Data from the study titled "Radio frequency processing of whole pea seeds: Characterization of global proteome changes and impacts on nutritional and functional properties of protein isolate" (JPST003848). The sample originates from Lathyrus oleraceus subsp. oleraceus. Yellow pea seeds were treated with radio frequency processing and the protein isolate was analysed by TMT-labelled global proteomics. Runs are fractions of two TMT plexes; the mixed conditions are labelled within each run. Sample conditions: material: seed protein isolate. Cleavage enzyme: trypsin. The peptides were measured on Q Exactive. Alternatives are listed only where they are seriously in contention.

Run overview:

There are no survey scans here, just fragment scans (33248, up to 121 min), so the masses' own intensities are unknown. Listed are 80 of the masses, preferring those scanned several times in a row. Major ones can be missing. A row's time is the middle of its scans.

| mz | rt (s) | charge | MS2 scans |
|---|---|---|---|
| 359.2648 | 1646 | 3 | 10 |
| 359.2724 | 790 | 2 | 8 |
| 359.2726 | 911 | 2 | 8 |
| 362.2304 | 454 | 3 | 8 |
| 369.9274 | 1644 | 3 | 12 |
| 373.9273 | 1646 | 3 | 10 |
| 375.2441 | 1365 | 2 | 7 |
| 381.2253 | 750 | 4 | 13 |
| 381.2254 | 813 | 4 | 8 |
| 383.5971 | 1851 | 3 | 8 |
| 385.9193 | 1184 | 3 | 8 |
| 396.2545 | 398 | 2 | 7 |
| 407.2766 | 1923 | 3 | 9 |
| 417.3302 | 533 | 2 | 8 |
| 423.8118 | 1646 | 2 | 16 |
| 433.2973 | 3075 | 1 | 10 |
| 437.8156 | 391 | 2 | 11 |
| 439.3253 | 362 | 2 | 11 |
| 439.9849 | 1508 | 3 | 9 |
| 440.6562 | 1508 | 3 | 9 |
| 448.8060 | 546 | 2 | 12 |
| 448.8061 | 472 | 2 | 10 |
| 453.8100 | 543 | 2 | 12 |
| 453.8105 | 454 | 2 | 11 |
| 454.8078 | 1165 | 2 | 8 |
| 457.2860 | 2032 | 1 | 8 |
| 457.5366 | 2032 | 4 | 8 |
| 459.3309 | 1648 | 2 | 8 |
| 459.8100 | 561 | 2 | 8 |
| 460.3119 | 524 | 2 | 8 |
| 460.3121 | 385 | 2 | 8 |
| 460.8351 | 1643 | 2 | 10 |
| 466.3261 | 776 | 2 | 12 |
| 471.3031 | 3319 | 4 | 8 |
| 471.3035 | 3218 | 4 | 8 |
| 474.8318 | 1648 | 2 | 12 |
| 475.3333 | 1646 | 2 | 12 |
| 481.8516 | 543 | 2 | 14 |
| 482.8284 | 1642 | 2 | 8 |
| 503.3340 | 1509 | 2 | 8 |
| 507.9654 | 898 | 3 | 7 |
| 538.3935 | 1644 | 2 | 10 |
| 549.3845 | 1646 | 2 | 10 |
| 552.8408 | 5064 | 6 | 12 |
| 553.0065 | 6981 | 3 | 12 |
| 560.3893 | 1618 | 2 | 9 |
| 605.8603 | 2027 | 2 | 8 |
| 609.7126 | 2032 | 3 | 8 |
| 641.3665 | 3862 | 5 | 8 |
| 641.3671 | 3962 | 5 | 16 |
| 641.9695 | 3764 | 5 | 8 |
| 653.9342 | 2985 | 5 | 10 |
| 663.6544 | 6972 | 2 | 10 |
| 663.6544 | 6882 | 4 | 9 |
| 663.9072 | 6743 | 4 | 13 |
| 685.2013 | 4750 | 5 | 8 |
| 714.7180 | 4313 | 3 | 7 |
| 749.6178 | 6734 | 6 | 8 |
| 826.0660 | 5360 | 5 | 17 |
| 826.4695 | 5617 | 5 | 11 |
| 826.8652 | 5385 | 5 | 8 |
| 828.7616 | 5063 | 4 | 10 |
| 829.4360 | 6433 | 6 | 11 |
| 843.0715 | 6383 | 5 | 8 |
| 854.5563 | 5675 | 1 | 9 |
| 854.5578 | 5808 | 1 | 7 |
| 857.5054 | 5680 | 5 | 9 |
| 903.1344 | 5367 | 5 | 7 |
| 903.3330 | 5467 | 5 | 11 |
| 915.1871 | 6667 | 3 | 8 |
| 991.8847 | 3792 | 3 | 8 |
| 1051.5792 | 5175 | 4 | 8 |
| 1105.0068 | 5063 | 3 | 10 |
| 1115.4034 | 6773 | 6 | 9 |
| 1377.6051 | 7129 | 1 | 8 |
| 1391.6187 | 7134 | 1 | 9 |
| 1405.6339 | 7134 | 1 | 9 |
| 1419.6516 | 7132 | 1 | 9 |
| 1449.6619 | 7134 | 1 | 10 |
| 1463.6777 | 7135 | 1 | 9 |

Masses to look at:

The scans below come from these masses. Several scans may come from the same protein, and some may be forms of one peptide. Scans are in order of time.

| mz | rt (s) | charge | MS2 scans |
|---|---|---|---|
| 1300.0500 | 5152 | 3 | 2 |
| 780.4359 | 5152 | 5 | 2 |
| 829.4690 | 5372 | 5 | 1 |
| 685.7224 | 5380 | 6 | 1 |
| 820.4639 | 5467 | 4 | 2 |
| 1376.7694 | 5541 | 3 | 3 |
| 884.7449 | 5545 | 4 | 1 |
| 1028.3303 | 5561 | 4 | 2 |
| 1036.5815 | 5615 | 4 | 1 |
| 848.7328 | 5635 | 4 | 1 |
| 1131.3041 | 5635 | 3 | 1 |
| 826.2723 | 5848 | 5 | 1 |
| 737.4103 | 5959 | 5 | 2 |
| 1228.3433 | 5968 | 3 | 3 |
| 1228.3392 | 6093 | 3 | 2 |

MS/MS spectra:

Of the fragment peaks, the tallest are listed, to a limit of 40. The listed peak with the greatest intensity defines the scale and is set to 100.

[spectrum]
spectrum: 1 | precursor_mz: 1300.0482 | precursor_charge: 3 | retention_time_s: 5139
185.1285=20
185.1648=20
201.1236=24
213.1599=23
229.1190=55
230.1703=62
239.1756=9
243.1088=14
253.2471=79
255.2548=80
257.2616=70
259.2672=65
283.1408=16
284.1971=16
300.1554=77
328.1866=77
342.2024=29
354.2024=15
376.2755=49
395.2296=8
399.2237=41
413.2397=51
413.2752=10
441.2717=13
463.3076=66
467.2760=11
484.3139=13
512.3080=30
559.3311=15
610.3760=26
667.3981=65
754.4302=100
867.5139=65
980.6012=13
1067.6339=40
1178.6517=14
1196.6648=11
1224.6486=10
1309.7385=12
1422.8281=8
Assigned peaks: 376.2755 is y1 +K[+229.1629], 463.3076 is y2 +S, 610.3760 is y3 +F, 667.3981 is y4 +G, 754.4302 is y5 +S, 867.5139 is y6 +L, 980.6012 is y7 +I, 1067.6339 is y8 +S, 213.1599 is b2 +VL, 328.1866 is b3 +D, 441.2717 is b4 +L, 512.3080 is b5 +A, 1178.6517 is y9-NH3, 185.1648 is a2, 413.2752 is a4, 484.3139 is a5, 185.1285 is internal LA, 201.1236 is internal LS, 229.1190 is internal LD, 243.1088 is internal NQ, 283.1408 is internal PGQ, 300.1554 is internal DLA, 342.2024 is internal LDL, 413.2397 is internal LDLA, 467.2760 is internal PVNR, 230.1703 is cleaved tag
Proposed sequence: VLDLAIPVNRPGQIQSFLLSGNQNQQSILSGFSK[+229.1629] - possible, 45%; alternatively VLDLAIPVNRPGQLQSFLLSGNQNQQSILSGFSK[+229.1629] - possible, 45%

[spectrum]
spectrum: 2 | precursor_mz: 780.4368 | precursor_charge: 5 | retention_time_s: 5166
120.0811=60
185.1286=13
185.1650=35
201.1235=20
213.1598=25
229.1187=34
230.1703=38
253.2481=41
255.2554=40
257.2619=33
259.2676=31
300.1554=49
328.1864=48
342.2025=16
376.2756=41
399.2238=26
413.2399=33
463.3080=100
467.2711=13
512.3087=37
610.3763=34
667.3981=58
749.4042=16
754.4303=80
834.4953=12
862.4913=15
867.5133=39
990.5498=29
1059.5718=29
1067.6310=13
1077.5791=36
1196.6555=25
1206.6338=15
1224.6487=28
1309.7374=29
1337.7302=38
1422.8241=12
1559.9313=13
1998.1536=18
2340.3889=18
Assigned peaks: 376.2756 is y1 +K[+229.1629], 463.3080 is y2 +S, 610.3763 is y3 +F, 667.3981 is y4 +G, 754.4303 is y5 +S, 867.5133 is y6 +L, 1067.6310 is y8 +SI, 1206.6338 is y20++, 1059.5718 is y27+++, 213.1598 is b2 +VL, 328.1864 is b3 +D, 512.3087 is b5 +LA, 185.1650 is a2, 185.1286 is internal LA, 201.1235 is internal LS, 229.1187 is internal LD, 300.1554 is internal DLA, 342.2025 is internal LDL, 413.2399 is internal LDLA, 467.2711 is internal PVNR, 120.0811 is imm. F, 230.1703 is cleaved tag
Proposed sequence: VLDLAIPVNRPGQIQSFLLSGNQNQQSILSGFSK[+229.1629] - possible, 45%; alternatively VLDLAIPVNRPGQLQSFLLSGNQNQQSILSGFSK[+229.1629] - possible, 45%

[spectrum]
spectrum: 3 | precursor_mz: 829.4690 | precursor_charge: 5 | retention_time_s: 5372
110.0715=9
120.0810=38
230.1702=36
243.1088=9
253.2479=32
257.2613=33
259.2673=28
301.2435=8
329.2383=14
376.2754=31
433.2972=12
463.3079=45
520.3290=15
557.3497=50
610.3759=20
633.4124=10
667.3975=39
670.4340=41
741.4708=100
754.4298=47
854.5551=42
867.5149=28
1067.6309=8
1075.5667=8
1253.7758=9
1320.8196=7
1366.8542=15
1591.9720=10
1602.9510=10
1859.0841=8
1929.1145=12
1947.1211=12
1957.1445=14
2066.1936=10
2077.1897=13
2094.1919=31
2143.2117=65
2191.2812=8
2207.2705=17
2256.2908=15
Assigned peaks: 376.2754 is y1 +K[+229.1629], 463.3079 is y2 +S, 610.3759 is y3 +F, 667.3975 is y4 +G, 754.4298 is y5 +S, 867.5149 is y6 +L, 1067.6309 is y8 +SI, 329.2383 is b1 +[+229.1629]-V, 557.3497 is b3 +LD, 670.4340 is b4 +L, 741.4708 is b5 +A, 854.5551 is b6 +I, 1320.8196 is b10, 1947.1211 is b16, 2094.1919 is b17 +F, 2207.2705 is b18 +L, 1929.1145 is b16-H2O, 301.2435 is a1, 2066.1936 is a17, 243.1088 is internal NQ, 120.0810 is imm. F, 230.1702 is cleaved tag
Proposed sequence: [+229.1629]-VLDLAIPVNRP[+15.9949]GQIQSFLLSGNQNQQSILSGFSK[+229.1629] - unlikely, 15%; alternatively [+229.1629]-VLDLAIPVNRP[+15.9949]GQLQSFLLSGNQNQQSILSGFSK[+229.1629] - unlikely, 15%

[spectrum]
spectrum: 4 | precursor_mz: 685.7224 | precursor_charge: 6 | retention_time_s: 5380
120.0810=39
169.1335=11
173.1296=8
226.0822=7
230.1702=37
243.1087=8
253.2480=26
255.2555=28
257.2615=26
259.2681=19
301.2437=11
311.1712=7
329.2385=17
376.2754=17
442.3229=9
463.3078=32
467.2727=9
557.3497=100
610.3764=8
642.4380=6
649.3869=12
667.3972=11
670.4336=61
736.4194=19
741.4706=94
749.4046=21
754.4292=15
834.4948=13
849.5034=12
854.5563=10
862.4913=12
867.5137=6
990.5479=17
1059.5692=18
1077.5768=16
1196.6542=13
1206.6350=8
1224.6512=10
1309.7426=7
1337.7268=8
Assigned peaks: none made
Proposed sequence: unassigned

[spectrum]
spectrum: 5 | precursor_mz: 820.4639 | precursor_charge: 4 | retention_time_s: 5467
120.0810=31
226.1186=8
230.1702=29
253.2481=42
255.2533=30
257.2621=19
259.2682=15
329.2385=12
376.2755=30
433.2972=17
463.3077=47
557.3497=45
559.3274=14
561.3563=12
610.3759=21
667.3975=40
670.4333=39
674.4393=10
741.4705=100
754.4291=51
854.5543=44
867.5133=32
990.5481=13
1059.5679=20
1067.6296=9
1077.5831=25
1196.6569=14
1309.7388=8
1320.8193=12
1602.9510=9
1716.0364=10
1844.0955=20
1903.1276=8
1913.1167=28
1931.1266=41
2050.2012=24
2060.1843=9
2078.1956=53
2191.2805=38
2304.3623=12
Assigned peaks: 329.2385 is b1 +[+229.1629]-V, 557.3497 is b3 +LD, 670.4333 is b4 +L, 741.4705 is b5 +A, 854.5543 is b6 +I, 1320.8193 is b10, 1602.9510 is b13 +PGQ, 1716.0364 is b14 +I, 1844.0955 is b15 +Q, 1931.1266 is b16 +S, 2078.1956 is b17 +F, 2191.2805 is b18 +L, 2304.3623 is b19 +L, 1913.1167 is b16-H2O, 2060.1843 is b17-H2O, 1903.1276 is a16, 2050.2012 is a17, 120.0810 is imm. F, 230.1702 is cleaved tag
Proposed sequence: [+229.1629]-VLDLAIPVNRPGQIQSFLLSGNQNQQSI - possible, 45%; alternatively [+229.1629]-VLDLAIPVNRPGQLQSFLLSGNQNQQSI - possible, 45%

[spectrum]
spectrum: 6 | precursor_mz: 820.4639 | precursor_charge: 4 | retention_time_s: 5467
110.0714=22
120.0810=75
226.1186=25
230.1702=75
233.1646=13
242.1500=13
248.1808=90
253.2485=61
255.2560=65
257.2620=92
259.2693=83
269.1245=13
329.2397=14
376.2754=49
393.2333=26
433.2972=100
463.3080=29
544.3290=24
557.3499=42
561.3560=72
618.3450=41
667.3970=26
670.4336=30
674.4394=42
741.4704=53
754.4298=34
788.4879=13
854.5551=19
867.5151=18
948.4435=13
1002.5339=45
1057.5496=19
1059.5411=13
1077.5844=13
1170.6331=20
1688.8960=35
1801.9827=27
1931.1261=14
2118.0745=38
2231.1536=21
Assigned peaks: 329.2397 is b1 +[+229.1629]-V, 557.3499 is b3 +LD, 670.4336 is b4 +L, 741.4704 is b5 +A, 854.5551 is b6 +I, 1931.1261 is b16, 120.0810 is imm. F, 230.1702 is cleaved tag
Proposed sequence: [+229.1629]-VLDLAIPVNRPGQIQSFLLSGNQNQQSI - unlikely, 30%; alternatively [+229.1629]-VLDLAIPVNRPGQLQSFLLSGNQNQQSI - unlikely, 30%

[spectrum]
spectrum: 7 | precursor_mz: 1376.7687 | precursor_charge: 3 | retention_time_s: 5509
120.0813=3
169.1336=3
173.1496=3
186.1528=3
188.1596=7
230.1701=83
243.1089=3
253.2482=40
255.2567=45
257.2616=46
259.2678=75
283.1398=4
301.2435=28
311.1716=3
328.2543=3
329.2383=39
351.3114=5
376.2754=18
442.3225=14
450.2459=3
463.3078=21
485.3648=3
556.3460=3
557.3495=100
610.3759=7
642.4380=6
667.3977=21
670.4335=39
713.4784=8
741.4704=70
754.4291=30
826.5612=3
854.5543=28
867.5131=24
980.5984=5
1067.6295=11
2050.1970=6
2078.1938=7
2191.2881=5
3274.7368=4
Assigned peaks: 376.2754 is y1 +K[+229.1629], 463.3078 is y2 +S, 610.3759 is y3 +F, 667.3977 is y4 +G, 754.4291 is y5 +S, 867.5131 is y6 +L, 980.5984 is y7 +I, 1067.6295 is y8 +S, 3274.7368 is y28, 329.2383 is b1 +[+229.1629]-V, 442.3225 is b2 +L, 557.3495 is b3 +D, 670.4335 is b4 +L, 741.4704 is b5 +A, 854.5543 is b6 +I, 2078.1938 is b17, 2191.2881 is b18 +L, 301.2435 is a1, 642.4380 is a4, 713.4784 is a5, 826.5612 is a6, 2050.1970 is a17, 243.1089 is internal QN, 283.1398 is internal PGQ, 311.1716 is internal PVN, 120.0813 is imm. F, 230.1701 is cleaved tag
Proposed sequence: [+229.1629]-VLDLAIPVNRPGQIQSFLLSGN[+0.9840]QNQQSILSGFSK[+229.1629] - unlikely, 15%; alternatively [+229.1629]-VLDLAIPVNRPGQIQSFLLSGNQN[+0.9840]QQSILSGFSK[+229.1629] - unlikely, 10%

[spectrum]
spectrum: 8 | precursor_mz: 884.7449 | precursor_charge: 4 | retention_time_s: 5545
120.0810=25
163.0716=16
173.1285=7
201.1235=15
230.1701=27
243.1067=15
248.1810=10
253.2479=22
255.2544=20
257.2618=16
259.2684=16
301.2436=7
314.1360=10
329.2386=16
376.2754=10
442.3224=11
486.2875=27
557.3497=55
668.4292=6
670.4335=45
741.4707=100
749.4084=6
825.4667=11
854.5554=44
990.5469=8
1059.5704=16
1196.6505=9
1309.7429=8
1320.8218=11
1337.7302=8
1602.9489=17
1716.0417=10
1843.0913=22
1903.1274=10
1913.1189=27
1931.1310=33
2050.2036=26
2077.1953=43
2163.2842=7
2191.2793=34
Assigned peaks: 163.0716 is y2 +SG, 329.2386 is b1 +[+229.1629]-V, 442.3224 is b2 +L, 557.3497 is b3 +D, 670.4335 is b4 +L, 741.4707 is b5 +A, 854.5554 is b6 +I, 1320.8218 is b10, 1602.9489 is b13 +PGQ, 1716.0417 is b14 +I, 1931.1310 is b16 +QS, 2191.2793 is b18 +FL, 1913.1189 is b16-H2O, 301.2436 is a1, 1903.1274 is a16, 2163.2842 is a18, 173.1285 is internal LS-CO, 201.1235 is internal LS, 243.1067 is internal NQ, 120.0810 is imm. F, 230.1701 is cleaved tag
Proposed sequence: [+229.1629]-VLDLAIPVNRPGQIQSFLLSGNQNQQSILSG - possible, 45%; alternatively [+229.1629]-VLDLAIPVNRPGQLQSFLLSGNQNQQSILSG - possible, 45%

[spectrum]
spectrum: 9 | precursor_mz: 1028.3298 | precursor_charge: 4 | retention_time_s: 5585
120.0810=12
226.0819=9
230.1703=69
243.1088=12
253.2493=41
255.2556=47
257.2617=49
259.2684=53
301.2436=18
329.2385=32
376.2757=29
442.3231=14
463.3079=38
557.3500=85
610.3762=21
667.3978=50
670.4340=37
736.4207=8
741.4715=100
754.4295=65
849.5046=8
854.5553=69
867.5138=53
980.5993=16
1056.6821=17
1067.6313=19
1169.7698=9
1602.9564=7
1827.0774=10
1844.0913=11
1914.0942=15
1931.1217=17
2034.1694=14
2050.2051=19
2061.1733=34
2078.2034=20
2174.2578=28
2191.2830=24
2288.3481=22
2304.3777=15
Assigned peaks: none made
Proposed sequence: no reliable match

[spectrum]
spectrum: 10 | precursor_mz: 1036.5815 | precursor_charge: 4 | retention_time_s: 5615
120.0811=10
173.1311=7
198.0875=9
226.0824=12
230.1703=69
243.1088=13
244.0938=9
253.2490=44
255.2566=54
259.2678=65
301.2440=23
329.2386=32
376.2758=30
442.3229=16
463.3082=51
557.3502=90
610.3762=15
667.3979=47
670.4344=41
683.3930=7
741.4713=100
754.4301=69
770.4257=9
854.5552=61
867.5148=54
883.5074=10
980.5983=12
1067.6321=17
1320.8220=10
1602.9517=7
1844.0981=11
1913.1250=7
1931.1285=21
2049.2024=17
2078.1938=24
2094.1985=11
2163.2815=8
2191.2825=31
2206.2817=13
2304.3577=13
Assigned peaks: none made
Proposed sequence: unidentified

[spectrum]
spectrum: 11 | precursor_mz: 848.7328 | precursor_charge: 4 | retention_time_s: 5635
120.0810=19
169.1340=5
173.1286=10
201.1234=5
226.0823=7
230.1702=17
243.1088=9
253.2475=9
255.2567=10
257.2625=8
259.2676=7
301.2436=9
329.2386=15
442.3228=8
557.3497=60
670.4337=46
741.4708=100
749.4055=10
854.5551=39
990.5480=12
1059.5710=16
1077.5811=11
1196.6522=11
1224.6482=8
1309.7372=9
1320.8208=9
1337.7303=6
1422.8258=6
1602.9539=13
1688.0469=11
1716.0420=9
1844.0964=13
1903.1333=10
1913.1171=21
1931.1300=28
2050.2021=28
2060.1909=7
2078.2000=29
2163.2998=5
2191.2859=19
Assigned peaks: 329.2386 is b1 +[+229.1629]-V, 442.3228 is b2 +L, 557.3497 is b3 +D, 670.4337 is b4 +L, 741.4708 is b5 +A, 854.5551 is b6 +I, 1320.8208 is b10, 1602.9539 is b13 +PGQ, 1716.0420 is b14 +I, 1844.0964 is b15 +Q, 1931.1300 is b16 +S, 2078.2000 is b17 +F, 2191.2859 is b18 +L, 1913.1171 is b16-H2O, 2060.1909 is b17-H2O, 301.2436 is a1, 1688.0469 is a14, 1903.1333 is a16, 2050.2021 is a17, 2163.2998 is a18, 173.1286 is internal LS-CO, 201.1234 is internal LS, 243.1088 is internal NQ, 120.0810 is imm. F, 230.1702 is cleaved tag
Proposed sequence: [+229.1629]-VLDLAIPVNRPGQIQSFLLSGNQNQQSIL - possible, 45%; alternatively [+229.1629]-VLDLAIPVNRPGQLQSFLLSGNQNQQSIL - possible, 45%

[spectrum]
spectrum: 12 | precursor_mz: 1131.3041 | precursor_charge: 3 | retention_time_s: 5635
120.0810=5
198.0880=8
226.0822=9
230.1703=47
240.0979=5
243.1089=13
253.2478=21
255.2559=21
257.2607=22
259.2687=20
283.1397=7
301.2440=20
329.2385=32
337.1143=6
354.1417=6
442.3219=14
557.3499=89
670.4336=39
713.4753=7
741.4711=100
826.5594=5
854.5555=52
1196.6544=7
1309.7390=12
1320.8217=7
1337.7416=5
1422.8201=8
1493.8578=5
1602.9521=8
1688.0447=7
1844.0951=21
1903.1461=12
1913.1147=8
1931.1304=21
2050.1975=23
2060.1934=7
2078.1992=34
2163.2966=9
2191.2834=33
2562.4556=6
Assigned peaks: 329.2385 is b1 +[+229.1629]-V, 442.3219 is b2 +L, 557.3499 is b3 +D, 670.4336 is b4 +L, 741.4711 is b5 +A, 854.5555 is b6 +I, 1320.8217 is b10, 1602.9521 is b13 +PGQ, 1844.0951 is b15 +IQ, 1931.1304 is b16 +S, 2078.1992 is b17 +F, 2191.2834 is b18 +L, 2562.4556 is b22, 1913.1147 is b16-H2O, 2060.1934 is b17-H2O, 301.2440 is a1, 713.4753 is a5, 826.5594 is a6, 2050.1975 is a17, 2163.2966 is a18, 243.1089 is internal NQ, 283.1397 is internal PGQ, 120.0810 is imm. F, 230.1703 is cleaved tag
Proposed sequence: [+229.1629]-VLDLAIPVNRPGQIQSFLLSGNQNQQSIL - possible, 45%; alternatively [+229.1629]-VLDLAIPVNRPGQLQSFLLSGNQNQQSIL - possible, 45%

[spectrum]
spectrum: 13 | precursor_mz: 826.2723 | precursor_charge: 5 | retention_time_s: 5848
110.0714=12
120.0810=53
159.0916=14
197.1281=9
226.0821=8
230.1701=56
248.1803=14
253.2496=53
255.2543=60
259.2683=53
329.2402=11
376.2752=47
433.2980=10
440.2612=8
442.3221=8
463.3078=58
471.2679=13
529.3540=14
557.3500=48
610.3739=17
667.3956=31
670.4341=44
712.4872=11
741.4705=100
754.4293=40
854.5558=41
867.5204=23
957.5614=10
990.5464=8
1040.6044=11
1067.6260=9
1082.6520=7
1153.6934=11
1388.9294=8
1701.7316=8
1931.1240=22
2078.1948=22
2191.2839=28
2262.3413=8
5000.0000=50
Assigned peaks: 376.2752 is y1 +K[+229.1629], 463.3078 is y2 +S, 610.3739 is y3 +F, 667.3956 is y4 +G, 754.4293 is y5 +S, 867.5204 is y6 +L, 1067.6260 is y8 +SI, 329.2402 is b1 +[+229.1629]-V, 442.3221 is b2 +L, 557.3500 is b3 +D, 670.4341 is b4 +L, 741.4705 is b5 +A, 854.5558 is b6 +I, 1931.1240 is b16, 2078.1948 is b17 +F, 2191.2839 is b18 +L, 957.5614 is b16-NH3++, 529.3540 is a3, 197.1281 is internal PV, 120.0810 is imm. F, 230.1701 is cleaved tag
Proposed sequence: [+229.1629]-VLDLAIPVNRPGQIQSFLLSGNQNQQSILSGFSK[+229.1629] - possible, 45%; alternatively [+229.1629]-VLDLAIPVNRPGQLQSFLLSGNQNQQSILSGFSK[+229.1629] - possible, 45%

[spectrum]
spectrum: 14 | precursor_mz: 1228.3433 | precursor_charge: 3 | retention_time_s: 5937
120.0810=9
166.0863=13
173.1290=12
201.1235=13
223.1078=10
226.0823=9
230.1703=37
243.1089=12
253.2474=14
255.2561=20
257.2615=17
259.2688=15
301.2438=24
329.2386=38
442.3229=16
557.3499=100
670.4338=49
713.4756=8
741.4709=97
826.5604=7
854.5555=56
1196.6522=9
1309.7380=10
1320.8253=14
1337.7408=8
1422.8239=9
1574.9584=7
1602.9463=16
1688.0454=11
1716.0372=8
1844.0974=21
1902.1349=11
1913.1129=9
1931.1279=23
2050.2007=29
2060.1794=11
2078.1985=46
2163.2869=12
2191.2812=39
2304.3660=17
Assigned peaks: 166.0863 is y1 +F, 223.1078 is y2 +G, 329.2386 is b1 +[+229.1629]-V, 442.3229 is b2 +L, 557.3499 is b3 +D, 670.4338 is b4 +L, 741.4709 is b5 +A, 854.5555 is b6 +I, 1320.8253 is b10, 1602.9463 is b13 +PGQ, 1716.0372 is b14 +I, 1844.0974 is b15 +Q, 1931.1279 is b16 +S, 2078.1985 is b17 +F, 2191.2812 is b18 +L, 2304.3660 is b19 +L, 1913.1129 is b16-H2O, 2060.1794 is b17-H2O, 301.2438 is a1, 713.4756 is a5, 826.5604 is a6, 1574.9584 is a13, 1688.0454 is a14, 2050.2007 is a17, 2163.2869 is a18, 173.1290 is internal LS-CO, 201.1235 is internal LS, 243.1089 is internal NQ, 120.0810 is imm. F, 230.1703 is cleaved tag
Proposed sequence: [+229.1629]-VLDLAIPVNRPGQIQSFLLSGNQNQQSILSGF - possible, 50%; alternatively [+229.1629]-VLDLAIPVNRPGQLQSFLLSGNQNQQSILSGF - possible, 50%

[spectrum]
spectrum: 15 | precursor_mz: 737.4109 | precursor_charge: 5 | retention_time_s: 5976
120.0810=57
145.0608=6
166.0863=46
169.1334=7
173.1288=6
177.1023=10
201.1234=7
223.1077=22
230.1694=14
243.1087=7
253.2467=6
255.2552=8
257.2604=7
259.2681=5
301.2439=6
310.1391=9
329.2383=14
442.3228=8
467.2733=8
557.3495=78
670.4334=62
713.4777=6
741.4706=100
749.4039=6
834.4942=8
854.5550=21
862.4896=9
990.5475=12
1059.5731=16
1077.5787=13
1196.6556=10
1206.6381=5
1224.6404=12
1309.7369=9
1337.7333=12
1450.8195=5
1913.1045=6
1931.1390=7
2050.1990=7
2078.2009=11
Assigned peaks: 166.0863 is y1 +F, 223.1077 is y2 +G, 310.1391 is y3 +S, 329.2383 is b1 +[+229.1629]-V, 442.3228 is b2 +L, 557.3495 is b3 +D, 670.4334 is b4 +L, 741.4706 is b5 +A, 854.5550 is b6 +I, 1931.1390 is b16, 2078.2009 is b17 +F, 1913.1045 is b16-H2O, 301.2439 is a1, 713.4777 is a5, 2050.1990 is a17, 145.0608 is internal SG, 173.1288 is internal LS-CO, 201.1234 is internal LS, 243.1087 is internal NQ, 467.2733 is internal PVNR, 120.0810 is imm. F, 230.1694 is cleaved tag
Proposed sequence: [+229.1629]-VLDLAIPVNRPGQIQSFLLSGNQNQQSILSGF - possible, 45%; alternatively [+229.1629]-VLDLAIPVNRPGQLQSFLLSGNQNQQSILSGF - possible, 45%

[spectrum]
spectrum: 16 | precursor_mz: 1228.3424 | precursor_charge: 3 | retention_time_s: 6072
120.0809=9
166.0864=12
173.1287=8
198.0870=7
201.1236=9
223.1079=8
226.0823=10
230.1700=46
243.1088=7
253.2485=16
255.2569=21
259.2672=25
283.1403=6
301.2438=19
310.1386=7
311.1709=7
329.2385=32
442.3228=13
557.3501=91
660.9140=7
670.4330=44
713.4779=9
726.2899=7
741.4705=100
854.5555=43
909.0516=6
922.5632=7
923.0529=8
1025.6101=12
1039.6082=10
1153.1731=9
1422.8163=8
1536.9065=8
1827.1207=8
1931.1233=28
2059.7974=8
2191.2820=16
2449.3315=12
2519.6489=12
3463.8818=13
Assigned peaks: 166.0864 is y1 +F, 223.1079 is y2 +G, 310.1386 is y3 +S, 329.2385 is b1 +[+229.1629]-V, 442.3228 is b2 +L, 557.3501 is b3 +D, 670.4330 is b4 +L, 741.4705 is b5 +A, 854.5555 is b6 +I, 660.9140 is b10++, 1931.1233 is b16, 1039.6082 is b17++ +F, 2191.2820 is b18 +L, 301.2438 is a1, 713.4779 is a5, 173.1287 is internal LS-CO, 201.1236 is internal LS, 243.1088 is internal NQ, 283.1403 is internal PGQ, 311.1709 is internal PVN, 120.0809 is imm. F, 230.1700 is cleaved tag
Proposed sequence: [+229.1629]-VLDLAIPVNRPGQIQSFLLSGNQNQQSILSGF - possible, 45%; alternatively [+229.1629]-VLDLAIPVNRPGQLQSFLLSGNQNQQSILSGF - possible, 45%

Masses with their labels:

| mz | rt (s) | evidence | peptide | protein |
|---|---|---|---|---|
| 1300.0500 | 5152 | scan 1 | VLDLAIPVNRPGQIQSFLLSGNQNQQSILSGFSK[+229.1629] (I or L uncertain) | Cupin type-1 domain-containing protein (A0A9D5AEW2) |
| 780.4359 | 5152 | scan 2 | VLDLAIPVNRPGQIQSFLLSGNQNQQSILSGFSK[+229.1629] (I or L uncertain) | Cupin type-1 domain-containing protein (A0A9D5AEW2) |
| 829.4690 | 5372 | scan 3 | [+229.1629]-VLDLAIPVNRP[+15.9949]GQIQSFLLSGNQNQQSILSGFSK[+229.1629] (only a guess) | Cupin type-1 domain-containing protein (A0A9D5AEW2), if the peptide is right |
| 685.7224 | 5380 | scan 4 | not assigned | - |
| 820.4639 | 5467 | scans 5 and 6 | [+229.1629]-VLDLAIPVNRPGQIQSFLLSGNQNQQSI (I or L uncertain) | Cupin type-1 domain-containing protein (A0A9D5AEW2) |
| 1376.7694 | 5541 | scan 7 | [+229.1629]-VLDLAIPVNRPGQIQSFLLSGN[+0.9840]QNQQSILSGFSK[+229.1629] (only a guess) | Cupin type-1 domain-containing protein (A0A9D5AEW2), if the peptide is right |
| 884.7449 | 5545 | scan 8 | [+229.1629]-VLDLAIPVNRPGQIQSFLLSGNQNQQSILSG (I or L uncertain) | Cupin type-1 domain-containing protein (A0A9D5AEW2) |
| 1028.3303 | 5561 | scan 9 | not assigned | - |
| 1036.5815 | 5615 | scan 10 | not assigned | - |
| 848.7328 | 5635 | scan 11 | [+229.1629]-VLDLAIPVNRPGQIQSFLLSGNQNQQSIL (I or L uncertain) | Cupin type-1 domain-containing protein (A0A9D5AEW2) |
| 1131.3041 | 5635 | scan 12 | [+229.1629]-VLDLAIPVNRPGQIQSFLLSGNQNQQSIL (I or L uncertain) | Cupin type-1 domain-containing protein (A0A9D5AEW2) |
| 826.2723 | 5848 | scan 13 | [+229.1629]-VLDLAIPVNRPGQIQSFLLSGNQNQQSILSGFSK[+229.1629] (I or L uncertain) | Cupin type-1 domain-containing protein (A0A9D5AEW2) |
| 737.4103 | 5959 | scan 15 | [+229.1629]-VLDLAIPVNRPGQIQSFLLSGNQNQQSILSGF (I or L uncertain) | Cupin type-1 domain-containing protein (A0A9D5AEW2) |
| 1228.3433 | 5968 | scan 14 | [+229.1629]-VLDLAIPVNRPGQIQSFLLSGNQNQQSILSGF (I or L uncertain) | Cupin type-1 domain-containing protein (A0A9D5AEW2) |
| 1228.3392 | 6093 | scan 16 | [+229.1629]-VLDLAIPVNRPGQIQSFLLSGNQNQQSILSGF (I or L uncertain) | Cupin type-1 domain-containing protein (A0A9D5AEW2) |

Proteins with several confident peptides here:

- Scans 1, 2, 5, 8, 11, 12, 13, 14, 15 and 16: 5 peptides of Cupin type-1 domain-containing protein (KIW84_050650, A0A9D5AEW2). These scans cover residues 146-179 of its 463 residues. Scans 3, 6 and 7 may belong here too.